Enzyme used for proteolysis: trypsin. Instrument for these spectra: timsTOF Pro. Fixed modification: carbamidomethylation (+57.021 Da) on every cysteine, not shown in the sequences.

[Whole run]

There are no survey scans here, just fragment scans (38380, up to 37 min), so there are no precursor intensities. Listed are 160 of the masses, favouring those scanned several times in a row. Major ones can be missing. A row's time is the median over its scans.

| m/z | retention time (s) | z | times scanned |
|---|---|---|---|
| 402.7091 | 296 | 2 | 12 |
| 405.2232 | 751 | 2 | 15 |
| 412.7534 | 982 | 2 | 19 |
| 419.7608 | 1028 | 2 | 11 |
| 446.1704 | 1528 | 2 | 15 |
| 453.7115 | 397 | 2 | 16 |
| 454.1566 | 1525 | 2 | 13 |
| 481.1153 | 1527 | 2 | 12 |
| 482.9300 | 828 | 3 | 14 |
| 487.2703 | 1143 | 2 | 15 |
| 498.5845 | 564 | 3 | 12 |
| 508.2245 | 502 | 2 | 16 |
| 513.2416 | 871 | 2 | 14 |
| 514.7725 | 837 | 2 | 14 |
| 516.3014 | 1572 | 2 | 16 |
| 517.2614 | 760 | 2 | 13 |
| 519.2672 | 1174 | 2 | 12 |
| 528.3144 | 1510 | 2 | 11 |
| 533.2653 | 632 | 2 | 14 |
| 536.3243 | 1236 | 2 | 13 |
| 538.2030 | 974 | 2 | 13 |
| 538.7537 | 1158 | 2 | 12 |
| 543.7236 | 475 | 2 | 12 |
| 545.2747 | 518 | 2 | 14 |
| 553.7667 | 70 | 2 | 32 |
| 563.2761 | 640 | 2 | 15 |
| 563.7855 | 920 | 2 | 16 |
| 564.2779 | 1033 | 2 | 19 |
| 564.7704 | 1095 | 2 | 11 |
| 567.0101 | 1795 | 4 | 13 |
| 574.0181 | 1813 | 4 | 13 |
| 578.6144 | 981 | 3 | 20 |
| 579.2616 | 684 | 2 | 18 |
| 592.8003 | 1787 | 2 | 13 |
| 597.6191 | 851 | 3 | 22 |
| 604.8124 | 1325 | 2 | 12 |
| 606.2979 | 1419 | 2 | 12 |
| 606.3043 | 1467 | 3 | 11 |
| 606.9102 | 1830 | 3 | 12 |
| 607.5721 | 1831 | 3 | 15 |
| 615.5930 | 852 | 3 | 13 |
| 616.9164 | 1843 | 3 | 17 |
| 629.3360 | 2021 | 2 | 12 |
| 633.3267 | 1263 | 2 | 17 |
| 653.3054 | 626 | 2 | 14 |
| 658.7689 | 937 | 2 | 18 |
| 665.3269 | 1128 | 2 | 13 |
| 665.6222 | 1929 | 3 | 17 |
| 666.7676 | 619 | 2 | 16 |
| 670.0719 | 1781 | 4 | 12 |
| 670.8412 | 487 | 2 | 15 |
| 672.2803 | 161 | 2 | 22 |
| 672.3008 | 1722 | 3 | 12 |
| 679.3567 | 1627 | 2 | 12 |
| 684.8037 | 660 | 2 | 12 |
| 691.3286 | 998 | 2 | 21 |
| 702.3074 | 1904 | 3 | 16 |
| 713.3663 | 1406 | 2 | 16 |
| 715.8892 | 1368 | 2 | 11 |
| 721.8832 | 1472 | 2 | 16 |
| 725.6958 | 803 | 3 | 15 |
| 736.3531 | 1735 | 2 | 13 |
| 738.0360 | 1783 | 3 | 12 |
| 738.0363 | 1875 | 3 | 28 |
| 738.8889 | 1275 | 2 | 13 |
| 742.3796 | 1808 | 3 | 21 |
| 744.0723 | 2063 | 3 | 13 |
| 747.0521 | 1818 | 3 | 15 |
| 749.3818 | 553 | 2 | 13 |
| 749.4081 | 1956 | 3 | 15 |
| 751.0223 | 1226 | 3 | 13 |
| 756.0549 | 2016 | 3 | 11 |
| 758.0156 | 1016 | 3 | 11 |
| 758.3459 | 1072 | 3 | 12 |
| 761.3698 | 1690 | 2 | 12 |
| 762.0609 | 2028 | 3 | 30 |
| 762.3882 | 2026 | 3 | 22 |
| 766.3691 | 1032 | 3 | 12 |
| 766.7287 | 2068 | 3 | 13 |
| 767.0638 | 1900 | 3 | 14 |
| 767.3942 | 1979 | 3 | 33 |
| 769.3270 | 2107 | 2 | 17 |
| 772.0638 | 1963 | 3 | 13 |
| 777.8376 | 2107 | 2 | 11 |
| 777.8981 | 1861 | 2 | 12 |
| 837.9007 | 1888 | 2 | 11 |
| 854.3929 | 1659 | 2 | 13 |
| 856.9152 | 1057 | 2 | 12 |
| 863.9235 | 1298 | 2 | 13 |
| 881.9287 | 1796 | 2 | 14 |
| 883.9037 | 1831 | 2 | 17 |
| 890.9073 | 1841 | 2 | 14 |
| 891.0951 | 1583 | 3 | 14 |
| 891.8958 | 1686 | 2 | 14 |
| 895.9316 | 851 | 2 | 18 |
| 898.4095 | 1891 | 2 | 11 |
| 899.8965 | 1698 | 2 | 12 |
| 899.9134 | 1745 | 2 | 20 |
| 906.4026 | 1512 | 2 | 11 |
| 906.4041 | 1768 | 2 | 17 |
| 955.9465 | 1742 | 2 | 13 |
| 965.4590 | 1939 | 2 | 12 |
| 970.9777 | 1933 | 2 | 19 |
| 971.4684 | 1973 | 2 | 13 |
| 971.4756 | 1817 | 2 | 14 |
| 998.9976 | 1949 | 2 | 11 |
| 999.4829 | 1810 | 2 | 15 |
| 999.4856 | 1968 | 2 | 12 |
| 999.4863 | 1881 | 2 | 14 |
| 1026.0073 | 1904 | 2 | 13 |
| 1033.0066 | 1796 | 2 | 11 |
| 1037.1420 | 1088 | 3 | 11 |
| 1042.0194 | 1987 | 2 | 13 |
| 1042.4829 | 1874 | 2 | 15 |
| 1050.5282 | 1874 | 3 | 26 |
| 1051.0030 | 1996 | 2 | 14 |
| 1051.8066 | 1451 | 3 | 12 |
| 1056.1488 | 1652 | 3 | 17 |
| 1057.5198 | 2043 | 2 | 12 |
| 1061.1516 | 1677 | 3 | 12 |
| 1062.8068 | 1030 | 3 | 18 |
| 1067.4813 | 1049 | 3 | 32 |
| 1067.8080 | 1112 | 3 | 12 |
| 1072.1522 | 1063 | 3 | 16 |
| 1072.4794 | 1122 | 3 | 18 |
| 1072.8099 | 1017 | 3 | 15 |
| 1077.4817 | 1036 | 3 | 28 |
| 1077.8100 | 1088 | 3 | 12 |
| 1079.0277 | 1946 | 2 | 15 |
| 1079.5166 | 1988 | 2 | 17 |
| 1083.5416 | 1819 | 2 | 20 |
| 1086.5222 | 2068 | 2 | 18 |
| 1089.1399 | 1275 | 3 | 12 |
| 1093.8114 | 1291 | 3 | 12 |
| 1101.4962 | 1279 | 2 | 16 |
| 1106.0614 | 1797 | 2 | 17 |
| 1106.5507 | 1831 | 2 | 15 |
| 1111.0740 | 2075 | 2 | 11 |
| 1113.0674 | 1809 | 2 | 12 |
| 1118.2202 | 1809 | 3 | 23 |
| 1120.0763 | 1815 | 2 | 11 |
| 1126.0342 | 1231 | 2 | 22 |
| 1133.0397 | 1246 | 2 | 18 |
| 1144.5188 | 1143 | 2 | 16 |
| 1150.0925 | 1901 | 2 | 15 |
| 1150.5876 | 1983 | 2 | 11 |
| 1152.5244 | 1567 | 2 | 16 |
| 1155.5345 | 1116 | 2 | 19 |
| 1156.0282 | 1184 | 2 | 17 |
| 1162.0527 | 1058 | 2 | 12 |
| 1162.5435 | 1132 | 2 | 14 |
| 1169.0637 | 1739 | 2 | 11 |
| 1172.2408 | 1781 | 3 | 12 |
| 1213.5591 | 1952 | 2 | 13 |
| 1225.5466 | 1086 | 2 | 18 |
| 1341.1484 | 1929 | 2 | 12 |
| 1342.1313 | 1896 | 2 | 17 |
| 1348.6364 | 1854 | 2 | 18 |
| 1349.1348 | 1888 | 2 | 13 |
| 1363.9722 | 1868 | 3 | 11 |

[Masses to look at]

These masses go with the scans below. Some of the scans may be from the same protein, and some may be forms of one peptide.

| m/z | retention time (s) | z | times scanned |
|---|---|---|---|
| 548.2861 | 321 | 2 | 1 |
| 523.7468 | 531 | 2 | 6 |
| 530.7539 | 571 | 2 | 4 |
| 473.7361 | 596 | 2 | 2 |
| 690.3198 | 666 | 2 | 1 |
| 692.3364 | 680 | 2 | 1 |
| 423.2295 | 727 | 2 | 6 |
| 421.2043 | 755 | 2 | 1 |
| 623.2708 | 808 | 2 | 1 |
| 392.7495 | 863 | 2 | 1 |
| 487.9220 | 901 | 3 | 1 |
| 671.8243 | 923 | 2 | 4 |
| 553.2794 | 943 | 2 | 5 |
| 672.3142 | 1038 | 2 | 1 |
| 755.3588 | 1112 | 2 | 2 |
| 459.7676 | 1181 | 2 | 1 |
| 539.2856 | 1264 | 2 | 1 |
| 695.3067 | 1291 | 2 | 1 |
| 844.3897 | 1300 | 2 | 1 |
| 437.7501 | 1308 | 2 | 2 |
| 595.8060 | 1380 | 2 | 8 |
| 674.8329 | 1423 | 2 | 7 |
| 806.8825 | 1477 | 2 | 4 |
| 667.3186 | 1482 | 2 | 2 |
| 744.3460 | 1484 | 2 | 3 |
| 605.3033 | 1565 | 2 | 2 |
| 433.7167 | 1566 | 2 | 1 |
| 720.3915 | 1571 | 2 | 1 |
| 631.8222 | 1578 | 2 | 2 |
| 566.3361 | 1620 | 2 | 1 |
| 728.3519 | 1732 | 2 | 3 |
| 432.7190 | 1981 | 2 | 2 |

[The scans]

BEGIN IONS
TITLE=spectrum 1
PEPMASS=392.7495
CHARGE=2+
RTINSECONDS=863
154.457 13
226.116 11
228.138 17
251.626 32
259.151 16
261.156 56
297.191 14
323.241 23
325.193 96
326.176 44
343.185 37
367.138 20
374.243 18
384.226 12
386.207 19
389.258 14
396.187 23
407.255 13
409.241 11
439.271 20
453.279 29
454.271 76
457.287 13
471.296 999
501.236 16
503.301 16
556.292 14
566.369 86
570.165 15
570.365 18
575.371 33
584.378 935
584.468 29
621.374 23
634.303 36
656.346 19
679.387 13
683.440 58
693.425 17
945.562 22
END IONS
Interpretation: TVIPINK (95%)
Assigned peaks:
y2 261.16
y3 374.24
y4 471.30
y5 584.38
y6 683.44
y4-17 454.27

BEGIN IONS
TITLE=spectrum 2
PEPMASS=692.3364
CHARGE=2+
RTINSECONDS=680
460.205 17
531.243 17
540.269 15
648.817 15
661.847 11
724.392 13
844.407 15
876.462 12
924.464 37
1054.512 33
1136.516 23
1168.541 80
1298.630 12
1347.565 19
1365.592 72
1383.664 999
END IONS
Interpretation: SKDEAEALYQ[Deamidated]TK (98%)
Assigned peaks:
y4 540.27
y6 724.39
y8 924.46
y10 1168.54
y11^2 648.82
b4 460.21
b5 531.24
b8 844.41
b10 1136.52
parent 1383.66

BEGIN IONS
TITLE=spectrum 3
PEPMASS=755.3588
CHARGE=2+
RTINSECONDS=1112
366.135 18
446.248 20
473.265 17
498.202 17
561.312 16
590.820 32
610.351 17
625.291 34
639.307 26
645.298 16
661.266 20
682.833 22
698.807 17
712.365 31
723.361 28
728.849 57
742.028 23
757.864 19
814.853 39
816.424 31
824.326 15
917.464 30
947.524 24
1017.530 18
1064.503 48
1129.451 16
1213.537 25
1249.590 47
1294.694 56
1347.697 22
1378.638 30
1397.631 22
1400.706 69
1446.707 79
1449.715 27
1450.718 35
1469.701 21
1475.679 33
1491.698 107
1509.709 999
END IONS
Interpretation: M[Oxidation]LGQM[Oxidation]TDQVADLR (60%); or other (40%)
Assigned peaks:
y7 816.42
y8 917.46
y9 1064.50
y11 1249.59
y11^2 625.29
parent 1509.71

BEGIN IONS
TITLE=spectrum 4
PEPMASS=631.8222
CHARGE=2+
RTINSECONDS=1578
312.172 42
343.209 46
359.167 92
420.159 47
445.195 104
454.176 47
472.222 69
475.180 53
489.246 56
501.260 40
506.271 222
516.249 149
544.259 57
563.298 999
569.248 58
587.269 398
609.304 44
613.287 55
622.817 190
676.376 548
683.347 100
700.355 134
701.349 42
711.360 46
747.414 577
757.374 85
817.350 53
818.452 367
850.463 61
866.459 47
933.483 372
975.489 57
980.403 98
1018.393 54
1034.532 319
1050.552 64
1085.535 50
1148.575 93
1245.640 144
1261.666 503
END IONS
Interpretation: DLTDAAIGPAYR (99%)
Assigned peaks:
y4 506.27
y5 563.30
y6 676.38
y7 747.41
y8 818.45
y9 933.48
y10 1034.53
b4 445.20
b6 587.27
b7 700.36
b8 757.37
y4-17 489.25
parent-18^2 622.82

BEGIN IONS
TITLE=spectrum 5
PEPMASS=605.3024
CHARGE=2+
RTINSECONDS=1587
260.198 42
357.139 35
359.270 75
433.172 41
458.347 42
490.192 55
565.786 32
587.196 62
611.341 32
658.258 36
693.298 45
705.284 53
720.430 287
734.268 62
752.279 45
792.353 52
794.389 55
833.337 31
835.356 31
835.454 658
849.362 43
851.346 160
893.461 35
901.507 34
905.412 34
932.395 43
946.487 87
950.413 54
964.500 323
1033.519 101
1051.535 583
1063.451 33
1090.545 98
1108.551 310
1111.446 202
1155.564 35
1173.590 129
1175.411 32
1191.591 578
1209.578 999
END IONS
Interpretation: TGSEN[Deamidated]DFVVLK (99%)
Assigned peaks:
y2 260.20
y3 359.27
y6 720.43
y7 835.45
y8 964.50
y9 1051.54
y10 1108.55
b7 752.28
b8 851.35
b9 950.41
y8-18 946.49
y9-18 1033.52
y10-18 1090.55
b4-18 357.14
b6-18 587.20
b7-18 734.27
b8-18 833.34
b9-18 932.40

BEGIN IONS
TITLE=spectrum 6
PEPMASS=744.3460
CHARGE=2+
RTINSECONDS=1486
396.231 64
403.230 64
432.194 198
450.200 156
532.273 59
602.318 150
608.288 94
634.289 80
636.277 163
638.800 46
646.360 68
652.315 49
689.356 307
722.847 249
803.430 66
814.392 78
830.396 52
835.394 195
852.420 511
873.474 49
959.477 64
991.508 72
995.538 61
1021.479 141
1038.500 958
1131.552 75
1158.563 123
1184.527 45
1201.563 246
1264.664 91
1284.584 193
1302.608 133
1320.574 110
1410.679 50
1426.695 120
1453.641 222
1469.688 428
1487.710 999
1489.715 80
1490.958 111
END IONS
Interpretation: ANTYWYR[Deamidated]EVER (90%)
Assigned peaks:
y3 403.23
y4 532.27
y5 689.36
y6 852.42
y7 1038.50
y8 1201.56
y9 1302.61
b4 450.20
b5 636.28
b9 1184.53
y6-17 835.39
y7-17 1021.48

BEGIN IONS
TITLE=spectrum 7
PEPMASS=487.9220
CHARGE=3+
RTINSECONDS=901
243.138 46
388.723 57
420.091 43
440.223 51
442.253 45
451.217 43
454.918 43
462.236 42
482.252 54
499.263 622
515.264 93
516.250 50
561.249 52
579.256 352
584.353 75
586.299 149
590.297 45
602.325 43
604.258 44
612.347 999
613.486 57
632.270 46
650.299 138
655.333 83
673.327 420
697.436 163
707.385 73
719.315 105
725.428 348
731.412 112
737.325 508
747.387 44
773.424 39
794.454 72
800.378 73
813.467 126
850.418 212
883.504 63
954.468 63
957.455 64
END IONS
Interpretation: RQVDLLSAEQM[Oxidation]R (90%)
Assigned peaks:
y4 579.26
y5 650.30
y6 737.33
y7 850.42
y8^2 482.25
b4 499.26
b5 612.35
b6 725.43
b8 883.50
b8^2 442.25
y4-18 561.25
y5-64 586.30
y6-64 673.33
y6-18 719.32
b7-18 794.45
a5 584.35
a6 697.44

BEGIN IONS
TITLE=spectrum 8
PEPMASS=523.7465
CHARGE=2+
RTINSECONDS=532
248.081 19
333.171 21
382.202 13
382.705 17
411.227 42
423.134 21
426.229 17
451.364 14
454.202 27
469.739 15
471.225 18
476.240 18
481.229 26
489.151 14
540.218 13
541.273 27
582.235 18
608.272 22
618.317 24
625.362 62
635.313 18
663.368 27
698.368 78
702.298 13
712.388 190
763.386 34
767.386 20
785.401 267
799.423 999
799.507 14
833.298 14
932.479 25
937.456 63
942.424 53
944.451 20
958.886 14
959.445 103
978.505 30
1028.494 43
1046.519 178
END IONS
Interpretation: SCSWHTLR (35%); or other (65%)
Assigned peaks:
y5 712.39
y6 799.42
y7 959.45
y7-17 942.42
y7-18^2 471.23

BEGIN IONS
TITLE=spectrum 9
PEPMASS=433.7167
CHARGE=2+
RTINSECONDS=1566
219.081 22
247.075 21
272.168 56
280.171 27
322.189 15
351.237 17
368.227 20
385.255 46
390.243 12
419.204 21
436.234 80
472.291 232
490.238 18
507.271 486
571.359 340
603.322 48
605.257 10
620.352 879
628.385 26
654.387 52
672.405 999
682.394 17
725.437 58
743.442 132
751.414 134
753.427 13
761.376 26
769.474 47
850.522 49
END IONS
Interpretation: DMLANFR (85%); or other (15%)
Assigned peaks:
y2 322.19
y3 436.23
y4 507.27
y5 620.35
b2 247.08
y3-17 419.20
y4-17 490.24
y5-17 603.32
a2 219.08

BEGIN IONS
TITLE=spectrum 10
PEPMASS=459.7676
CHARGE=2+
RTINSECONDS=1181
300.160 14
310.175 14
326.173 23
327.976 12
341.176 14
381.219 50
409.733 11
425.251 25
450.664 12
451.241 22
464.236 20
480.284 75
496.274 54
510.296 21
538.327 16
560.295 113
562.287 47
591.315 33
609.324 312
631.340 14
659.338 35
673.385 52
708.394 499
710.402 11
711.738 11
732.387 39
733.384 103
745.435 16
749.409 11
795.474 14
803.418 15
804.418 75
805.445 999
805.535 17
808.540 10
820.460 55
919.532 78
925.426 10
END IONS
Interpretation: LPVEVAYK (90%)
Assigned peaks:
y2 310.18
y3 381.22
y4 480.28
y5 609.32
y6 708.39
y7 805.45
b5 538.33
y5-18 591.32
PVE internal 326.17
PVEVA internal 496.27
PVEVAY internal 659.34

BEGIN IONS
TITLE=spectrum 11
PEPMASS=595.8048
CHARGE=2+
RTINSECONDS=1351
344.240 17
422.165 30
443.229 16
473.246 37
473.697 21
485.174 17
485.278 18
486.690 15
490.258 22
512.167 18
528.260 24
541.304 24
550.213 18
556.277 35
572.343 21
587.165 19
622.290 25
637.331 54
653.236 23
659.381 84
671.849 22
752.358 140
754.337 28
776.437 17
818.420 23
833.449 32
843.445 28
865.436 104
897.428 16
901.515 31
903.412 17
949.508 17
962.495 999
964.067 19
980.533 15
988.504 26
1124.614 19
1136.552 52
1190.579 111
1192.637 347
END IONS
Interpretation: VEPLDFGGTQK (90%)
Assigned peaks:
y5 490.26
y6 637.33
y7 752.36
y8 865.44
y9 962.50

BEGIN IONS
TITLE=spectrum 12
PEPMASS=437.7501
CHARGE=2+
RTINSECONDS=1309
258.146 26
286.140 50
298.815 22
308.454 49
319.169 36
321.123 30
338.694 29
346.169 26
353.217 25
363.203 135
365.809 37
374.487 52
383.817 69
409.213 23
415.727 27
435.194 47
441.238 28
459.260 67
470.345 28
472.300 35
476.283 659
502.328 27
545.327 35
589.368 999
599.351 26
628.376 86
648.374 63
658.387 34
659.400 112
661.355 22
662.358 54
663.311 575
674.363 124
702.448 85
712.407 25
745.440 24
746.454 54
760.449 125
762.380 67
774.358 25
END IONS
Interpretation: DGLILTSR (70%); or other (30%)
Assigned peaks:
y3 363.20
y4 476.28
y5 589.37
y6 702.45
b3 286.14
y3-17 346.17
y4-17 459.26
a3 258.15

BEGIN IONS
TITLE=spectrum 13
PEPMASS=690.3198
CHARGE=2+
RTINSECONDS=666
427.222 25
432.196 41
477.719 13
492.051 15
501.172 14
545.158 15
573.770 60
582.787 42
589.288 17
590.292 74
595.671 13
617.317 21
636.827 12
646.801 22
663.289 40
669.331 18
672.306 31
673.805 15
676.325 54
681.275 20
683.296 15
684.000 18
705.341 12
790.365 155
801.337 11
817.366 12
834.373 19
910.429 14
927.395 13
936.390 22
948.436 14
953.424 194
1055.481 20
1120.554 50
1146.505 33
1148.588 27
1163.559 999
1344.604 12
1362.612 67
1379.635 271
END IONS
Interpretation: SEPIYNSR[Deamidated]CPR (90%)
Assigned peaks:
y3 432.20
y4 589.29
y5 676.33
y6 790.37
y7 953.42
y9 1163.56
y10^2 646.80
b4 427.22
b5 590.29
b8 948.44
y7-17 936.39
y9-17^2 573.77
parent 1379.64

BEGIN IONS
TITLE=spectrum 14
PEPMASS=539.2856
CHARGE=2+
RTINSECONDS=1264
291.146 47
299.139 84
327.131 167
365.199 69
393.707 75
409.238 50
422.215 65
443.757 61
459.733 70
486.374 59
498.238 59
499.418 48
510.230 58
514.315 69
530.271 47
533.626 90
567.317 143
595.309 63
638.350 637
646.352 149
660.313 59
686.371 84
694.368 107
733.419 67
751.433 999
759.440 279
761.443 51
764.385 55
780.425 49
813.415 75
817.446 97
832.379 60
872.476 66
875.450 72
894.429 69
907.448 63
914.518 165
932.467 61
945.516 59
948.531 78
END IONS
Interpretation: YYIAASYVK (85%); or other (15%)
Assigned peaks:
y3 409.24
y5 567.32
y6 638.35
y7 751.43
b2 327.13
b7 832.38
y7-18 733.42
b3-18 422.22
a2 299.14
parent-18^2 530.27

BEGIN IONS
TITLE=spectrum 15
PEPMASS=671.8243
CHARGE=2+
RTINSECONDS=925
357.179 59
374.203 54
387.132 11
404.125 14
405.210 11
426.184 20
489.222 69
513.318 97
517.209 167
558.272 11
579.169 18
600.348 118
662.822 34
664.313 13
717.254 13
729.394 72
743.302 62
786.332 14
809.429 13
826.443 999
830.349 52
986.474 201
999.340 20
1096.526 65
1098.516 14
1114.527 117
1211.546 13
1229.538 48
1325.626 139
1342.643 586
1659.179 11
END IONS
Interpretation: LDQCPESPLQR (99%)
Assigned peaks:
y4 513.32
y5 600.35
y6 729.39
y7 826.44
y8 986.47
y9 1114.53
y10 1229.54
b3 357.18
b4 517.21
b6 743.30
b7 830.35
y7-17 809.43
y7-17^2 405.21
y9-18 1096.53
y10-18 1211.55
parent-18^2 662.82
parent 1342.64
CPE internal 387.13
DQC internal 404.13

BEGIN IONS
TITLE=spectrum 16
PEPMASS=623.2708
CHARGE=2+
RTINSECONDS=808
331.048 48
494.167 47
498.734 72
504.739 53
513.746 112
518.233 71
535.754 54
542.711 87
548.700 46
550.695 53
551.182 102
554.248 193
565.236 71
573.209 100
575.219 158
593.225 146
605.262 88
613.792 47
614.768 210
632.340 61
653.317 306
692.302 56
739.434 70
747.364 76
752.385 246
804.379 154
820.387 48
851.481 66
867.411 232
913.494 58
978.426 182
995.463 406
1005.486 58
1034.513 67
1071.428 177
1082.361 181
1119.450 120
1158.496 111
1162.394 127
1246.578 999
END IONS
Interpretation: SM[Dioxidation]QDVVEDYK (90%)
Assigned peaks:
y4 554.25
y5 653.32
y6 752.39
y7 867.41
y8 995.46
y9 1158.50
b5 593.23
b5-18 575.22

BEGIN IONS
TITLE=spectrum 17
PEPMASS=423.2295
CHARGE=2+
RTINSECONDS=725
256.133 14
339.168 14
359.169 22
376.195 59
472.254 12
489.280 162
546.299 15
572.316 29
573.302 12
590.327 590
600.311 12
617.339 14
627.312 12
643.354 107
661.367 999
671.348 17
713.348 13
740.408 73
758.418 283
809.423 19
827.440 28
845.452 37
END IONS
Interpretation: SPSKSPSR (45%); or other (55%)
Assigned peaks:
y6 661.37
y7 758.42
b7 671.35
y6-18 643.35
y7-18 740.41
parent 845.45

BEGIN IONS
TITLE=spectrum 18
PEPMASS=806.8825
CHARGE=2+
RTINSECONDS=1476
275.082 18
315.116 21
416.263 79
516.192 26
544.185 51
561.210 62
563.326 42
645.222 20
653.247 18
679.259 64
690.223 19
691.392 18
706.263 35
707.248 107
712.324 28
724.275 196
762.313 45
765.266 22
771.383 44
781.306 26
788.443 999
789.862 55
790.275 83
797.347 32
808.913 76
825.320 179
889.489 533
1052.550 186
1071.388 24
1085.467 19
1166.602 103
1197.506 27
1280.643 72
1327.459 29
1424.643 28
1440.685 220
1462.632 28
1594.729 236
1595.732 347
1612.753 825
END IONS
Interpretation: ATCNNYTPQFQLR (99%)
Assigned peaks:
y3 416.26
y4 563.33
y5 691.39
y6 788.44
y7 889.49
y8 1052.55
y9 1166.60
y10 1280.64
y11 1440.69
b5 561.21
b6 724.28
b7 825.32
b10 1197.51
y11-17^2 712.32
b3-18 315.12
b5-17 544.19
b6-18 706.26
b6-17 707.25
parent 1612.75
CN internal 275.08

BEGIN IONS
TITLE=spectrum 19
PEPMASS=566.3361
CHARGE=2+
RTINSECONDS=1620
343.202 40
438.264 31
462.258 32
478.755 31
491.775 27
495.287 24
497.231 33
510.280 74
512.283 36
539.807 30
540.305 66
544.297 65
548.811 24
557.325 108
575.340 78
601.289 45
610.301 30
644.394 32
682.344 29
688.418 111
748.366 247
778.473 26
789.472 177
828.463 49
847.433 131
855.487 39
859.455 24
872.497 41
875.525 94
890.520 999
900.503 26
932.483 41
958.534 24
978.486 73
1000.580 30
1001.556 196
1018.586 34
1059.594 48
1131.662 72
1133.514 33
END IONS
Interpretation: LQTTLLDVTK (99%)
Assigned peaks:
y4 462.26
y5 575.34
y6 688.42
y7 789.47
y8 890.52
y9 1018.59
b3 343.20
b5 557.33
y8-18 872.50
y9-18 1000.58
y9-17 1001.56
b5-17 540.31
parent 1131.66

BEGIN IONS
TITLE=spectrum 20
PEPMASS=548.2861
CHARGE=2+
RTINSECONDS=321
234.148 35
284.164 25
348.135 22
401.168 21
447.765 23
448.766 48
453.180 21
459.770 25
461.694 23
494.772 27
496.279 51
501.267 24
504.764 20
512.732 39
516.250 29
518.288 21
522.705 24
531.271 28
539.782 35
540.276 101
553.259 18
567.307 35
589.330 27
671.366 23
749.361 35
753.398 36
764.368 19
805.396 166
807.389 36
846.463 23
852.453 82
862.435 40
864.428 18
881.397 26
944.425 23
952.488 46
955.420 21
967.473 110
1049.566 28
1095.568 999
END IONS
Interpretation: KDVDAAYVSK (65%); or other (35%)
Assigned peaks:
y2 234.15
y4 496.28
y5 567.31
y5^2 284.16
y8 852.45
y9 967.47
b8 862.44
parent-17^2 539.78
parent 1095.57

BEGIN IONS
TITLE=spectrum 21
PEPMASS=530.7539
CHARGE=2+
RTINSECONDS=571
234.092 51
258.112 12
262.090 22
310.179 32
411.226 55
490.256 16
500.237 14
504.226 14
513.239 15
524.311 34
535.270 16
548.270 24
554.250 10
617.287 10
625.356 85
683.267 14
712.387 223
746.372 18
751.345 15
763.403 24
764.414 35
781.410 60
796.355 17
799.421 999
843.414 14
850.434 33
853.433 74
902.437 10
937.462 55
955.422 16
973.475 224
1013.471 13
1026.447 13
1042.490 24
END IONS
Interpretation: no peptide assigned

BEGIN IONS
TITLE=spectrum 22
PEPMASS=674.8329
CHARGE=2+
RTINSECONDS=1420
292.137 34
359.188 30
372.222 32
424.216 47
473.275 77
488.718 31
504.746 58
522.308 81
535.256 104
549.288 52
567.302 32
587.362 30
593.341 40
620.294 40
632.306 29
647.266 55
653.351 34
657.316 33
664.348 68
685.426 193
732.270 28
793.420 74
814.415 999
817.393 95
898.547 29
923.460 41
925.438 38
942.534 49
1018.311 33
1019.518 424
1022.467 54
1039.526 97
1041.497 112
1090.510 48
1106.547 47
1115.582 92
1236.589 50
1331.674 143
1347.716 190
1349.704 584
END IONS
Interpretation: no reliable match

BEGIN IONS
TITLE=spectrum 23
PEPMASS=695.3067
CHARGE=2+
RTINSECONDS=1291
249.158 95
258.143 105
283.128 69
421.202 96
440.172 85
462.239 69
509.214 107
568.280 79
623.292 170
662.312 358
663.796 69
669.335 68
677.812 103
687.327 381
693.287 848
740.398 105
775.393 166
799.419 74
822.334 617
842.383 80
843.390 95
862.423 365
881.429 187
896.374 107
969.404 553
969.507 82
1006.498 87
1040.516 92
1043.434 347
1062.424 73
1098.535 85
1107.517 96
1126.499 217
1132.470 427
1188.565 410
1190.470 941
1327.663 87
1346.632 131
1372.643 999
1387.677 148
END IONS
Interpretation: SGIYFEPDCSSK (85%); or other (15%)
Assigned peaks:
y6 693.29
y7 822.33
y8 969.40
y9 1132.47
b3 258.14
b5 568.28

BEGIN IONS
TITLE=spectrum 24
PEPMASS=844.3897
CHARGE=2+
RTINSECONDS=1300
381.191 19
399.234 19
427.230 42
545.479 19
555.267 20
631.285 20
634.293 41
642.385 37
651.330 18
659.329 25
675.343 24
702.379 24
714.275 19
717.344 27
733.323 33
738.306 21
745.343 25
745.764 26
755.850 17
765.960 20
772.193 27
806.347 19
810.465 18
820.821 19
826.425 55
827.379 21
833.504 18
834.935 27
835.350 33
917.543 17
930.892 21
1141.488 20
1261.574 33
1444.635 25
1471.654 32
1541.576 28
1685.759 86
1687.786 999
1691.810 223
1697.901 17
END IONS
Interpretation: AAGGAVCEQPLGLECR (30%); or other (70%)
Assigned peaks:
y5 634.29
y10 1261.57
y10^2 631.29
b6 427.23
y7-18 826.43
y13-17 1471.65
a6 399.23
parent 1687.79

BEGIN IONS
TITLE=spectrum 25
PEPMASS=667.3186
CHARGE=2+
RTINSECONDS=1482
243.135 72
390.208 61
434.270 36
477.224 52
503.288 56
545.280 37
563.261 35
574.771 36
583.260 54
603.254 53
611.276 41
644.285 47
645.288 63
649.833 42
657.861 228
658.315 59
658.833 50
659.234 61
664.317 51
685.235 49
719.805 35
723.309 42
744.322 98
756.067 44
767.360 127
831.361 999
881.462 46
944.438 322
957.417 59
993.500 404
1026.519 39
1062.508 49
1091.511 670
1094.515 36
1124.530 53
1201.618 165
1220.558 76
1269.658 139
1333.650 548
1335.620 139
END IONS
Interpretation: IEFISTM[Oxidation]EGYK (99%)
Assigned peaks:
y6 744.32
y7 831.36
y8 944.44
y9 1091.51
y10 1220.56
b2 243.14
b3 390.21
b4 503.29
y7-64 767.36
parent-18^2 658.32

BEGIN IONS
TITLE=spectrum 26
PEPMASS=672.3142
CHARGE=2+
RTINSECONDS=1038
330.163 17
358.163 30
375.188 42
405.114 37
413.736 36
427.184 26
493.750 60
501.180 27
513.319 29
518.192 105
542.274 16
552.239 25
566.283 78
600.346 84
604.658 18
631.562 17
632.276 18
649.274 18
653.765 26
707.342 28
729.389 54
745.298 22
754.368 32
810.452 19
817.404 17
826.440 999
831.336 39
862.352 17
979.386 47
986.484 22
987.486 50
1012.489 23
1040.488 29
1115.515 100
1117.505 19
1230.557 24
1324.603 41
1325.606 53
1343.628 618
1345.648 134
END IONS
Compared with scan 15, the neutral mass is about 0.98 Da heavier. Recurring here: scan 15's y4, y5, y6, y7 and y8. Shifted by that mass: scan 15's b3 to 358.16, b4 to 518.19, y9 to 1115.52.
Interpretation: LDQ[Deamidated]CPESPLQR (99%)
Assigned peaks:
y4 513.32
y5 600.35
y6 729.39
y7 826.44
y8 986.48
y9 1115.52
y10 1230.56
b3 358.16
b4 518.19
a3 330.16
parent 1343.63

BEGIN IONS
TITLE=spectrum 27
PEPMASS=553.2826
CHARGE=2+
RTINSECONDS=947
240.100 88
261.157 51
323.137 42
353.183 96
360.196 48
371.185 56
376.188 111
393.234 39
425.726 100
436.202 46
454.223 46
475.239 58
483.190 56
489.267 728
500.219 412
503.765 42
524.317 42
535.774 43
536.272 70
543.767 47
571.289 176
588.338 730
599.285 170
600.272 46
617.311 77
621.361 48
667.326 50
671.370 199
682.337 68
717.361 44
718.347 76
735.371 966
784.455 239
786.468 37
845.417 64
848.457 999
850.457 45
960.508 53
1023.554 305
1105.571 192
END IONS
Interpretation: EQIM[Oxidation]VLN[Deamidated]NK (90%); or EQIM[Oxidation]VLNN[Deamidated]K (10%)
Same sequence; the site is what is uncertain.
Assigned peaks for the leading candidate:
y2 261.16
y3 376.19
y4 489.27
y5 588.34
y6 735.37
y7 848.46
b7 845.42
y6-17 718.35
y7-64 784.46
b2-18 240.10
b3-18 353.18
b4-18 500.22
b5-18 599.29
b5-17 600.27
IM[Oxidation]V internal 360.20

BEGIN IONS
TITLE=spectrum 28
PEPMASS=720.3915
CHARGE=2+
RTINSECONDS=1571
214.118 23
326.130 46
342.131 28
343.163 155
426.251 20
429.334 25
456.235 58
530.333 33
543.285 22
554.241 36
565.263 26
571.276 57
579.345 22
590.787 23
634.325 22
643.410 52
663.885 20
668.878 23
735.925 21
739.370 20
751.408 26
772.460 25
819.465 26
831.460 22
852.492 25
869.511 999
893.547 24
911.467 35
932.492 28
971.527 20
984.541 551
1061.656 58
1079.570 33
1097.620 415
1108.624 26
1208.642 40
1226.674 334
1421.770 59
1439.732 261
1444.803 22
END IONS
Interpretation: NVELDPEIQKVR (99%)
Assigned peaks:
y4 530.33
y5 643.41
y6 772.46
y7 869.51
y8 984.54
y9 1097.62
y10 1226.67
b2 214.12
b3 343.16
b4 456.24
b5 571.28
y7-17 852.49
y7-18^2 426.25
y10-18 1208.64
b3-17 326.13
b5-17 554.24

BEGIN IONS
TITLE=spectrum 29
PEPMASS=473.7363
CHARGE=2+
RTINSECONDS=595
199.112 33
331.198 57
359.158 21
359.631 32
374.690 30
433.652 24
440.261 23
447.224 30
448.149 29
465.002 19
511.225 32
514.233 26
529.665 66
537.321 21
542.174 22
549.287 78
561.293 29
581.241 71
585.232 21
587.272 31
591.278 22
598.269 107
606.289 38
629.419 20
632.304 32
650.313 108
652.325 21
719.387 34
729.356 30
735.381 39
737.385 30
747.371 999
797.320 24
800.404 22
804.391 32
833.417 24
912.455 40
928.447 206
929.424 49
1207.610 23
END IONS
Interpretation: QAPTW[Dioxidation]PSK (40%); or other (60%)
Assigned peaks:
y3 331.20
y5 650.31
y6 747.37
y5-18 632.30
y6-18 729.36
y7-18 800.40
b5-18 598.27
PTW[Dioxidation]P internal 514.23

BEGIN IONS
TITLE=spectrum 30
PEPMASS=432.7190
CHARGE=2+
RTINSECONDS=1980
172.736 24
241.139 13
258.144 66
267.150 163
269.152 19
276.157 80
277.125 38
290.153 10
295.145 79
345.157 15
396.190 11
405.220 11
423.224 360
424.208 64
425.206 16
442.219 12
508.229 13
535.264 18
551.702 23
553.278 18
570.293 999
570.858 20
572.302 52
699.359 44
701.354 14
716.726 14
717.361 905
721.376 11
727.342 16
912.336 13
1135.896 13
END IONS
Interpretation: no confident match

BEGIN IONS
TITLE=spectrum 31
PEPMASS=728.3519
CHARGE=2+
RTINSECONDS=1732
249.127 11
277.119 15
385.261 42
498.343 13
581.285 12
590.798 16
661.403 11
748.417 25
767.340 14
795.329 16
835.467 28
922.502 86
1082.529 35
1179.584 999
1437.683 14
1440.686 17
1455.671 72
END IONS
Interpretation: FEPCSSSYLPLR (99%)
Assigned peaks:
y3 385.26
y4 498.34
y5 661.40
y7 835.47
y8 922.50
y9 1082.53
y10 1179.58
b2 277.12
y10-18^2 581.29
a2 249.13

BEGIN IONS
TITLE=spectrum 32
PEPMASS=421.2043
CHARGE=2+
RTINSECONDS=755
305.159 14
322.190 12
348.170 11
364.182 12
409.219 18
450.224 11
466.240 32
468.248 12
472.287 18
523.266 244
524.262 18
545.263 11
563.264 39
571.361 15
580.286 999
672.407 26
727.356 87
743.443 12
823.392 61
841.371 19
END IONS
Interpretation: NFGHPGGR (40%); or other (60%)
Assigned peaks:
y5 523.27
y6 580.29
y7 727.36
y7^2 364.18
y6-17 563.26

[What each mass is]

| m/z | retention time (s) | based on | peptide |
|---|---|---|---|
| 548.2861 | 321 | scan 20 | KDVDAAYVSK (uncertain) |
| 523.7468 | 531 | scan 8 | SCSWHTLR (only a guess) |
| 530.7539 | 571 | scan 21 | not assigned |
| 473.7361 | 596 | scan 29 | QAPTW[Dioxidation]PSK (only a guess) |
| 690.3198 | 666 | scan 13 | SEPIYNSR[Deamidated]CPR |
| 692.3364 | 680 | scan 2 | SKDEAEALYQ[Deamidated]TK |
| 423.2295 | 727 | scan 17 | SPSKSPSR (only a guess) |
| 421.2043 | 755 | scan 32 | NFGHPGGR (only a guess) |
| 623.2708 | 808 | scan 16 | SM[Dioxidation]QDVVEDYK |
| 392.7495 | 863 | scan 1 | TVIPINK |
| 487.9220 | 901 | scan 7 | RQVDLLSAEQM[Oxidation]R |
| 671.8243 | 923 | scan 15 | LDQCPESPLQR |
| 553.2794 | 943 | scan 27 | EQIM[Oxidation]VLN[Deamidated]NK (site uncertain) |
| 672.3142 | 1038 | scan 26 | LDQ[Deamidated]CPESPLQR |
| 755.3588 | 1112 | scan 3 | M[Oxidation]LGQM[Oxidation]TDQVADLR (uncertain) |
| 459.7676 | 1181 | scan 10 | LPVEVAYK |
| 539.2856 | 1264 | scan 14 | YYIAASYVK |
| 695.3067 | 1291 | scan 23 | SGIYFEPDCSSK |
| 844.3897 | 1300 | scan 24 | AAGGAVCEQPLGLECR (only a guess) |
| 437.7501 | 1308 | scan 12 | DGLILTSR (uncertain) |
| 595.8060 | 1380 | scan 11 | VEPLDFGGTQK |
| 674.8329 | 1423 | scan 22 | not assigned |
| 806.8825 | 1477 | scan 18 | ATCNNYTPQFQLR |
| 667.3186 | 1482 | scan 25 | IEFISTM[Oxidation]EGYK |
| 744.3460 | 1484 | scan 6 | ANTYWYR[Deamidated]EVER |
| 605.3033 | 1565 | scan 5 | TGSEN[Deamidated]DFVVLK |
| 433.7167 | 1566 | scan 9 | DMLANFR |
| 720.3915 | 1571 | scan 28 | NVELDPEIQKVR |
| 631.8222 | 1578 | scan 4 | DLTDAAIGPAYR |
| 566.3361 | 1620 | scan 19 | LQTTLLDVTK |
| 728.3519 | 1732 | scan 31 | FEPCSSSYLPLR |
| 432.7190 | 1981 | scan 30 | not assigned |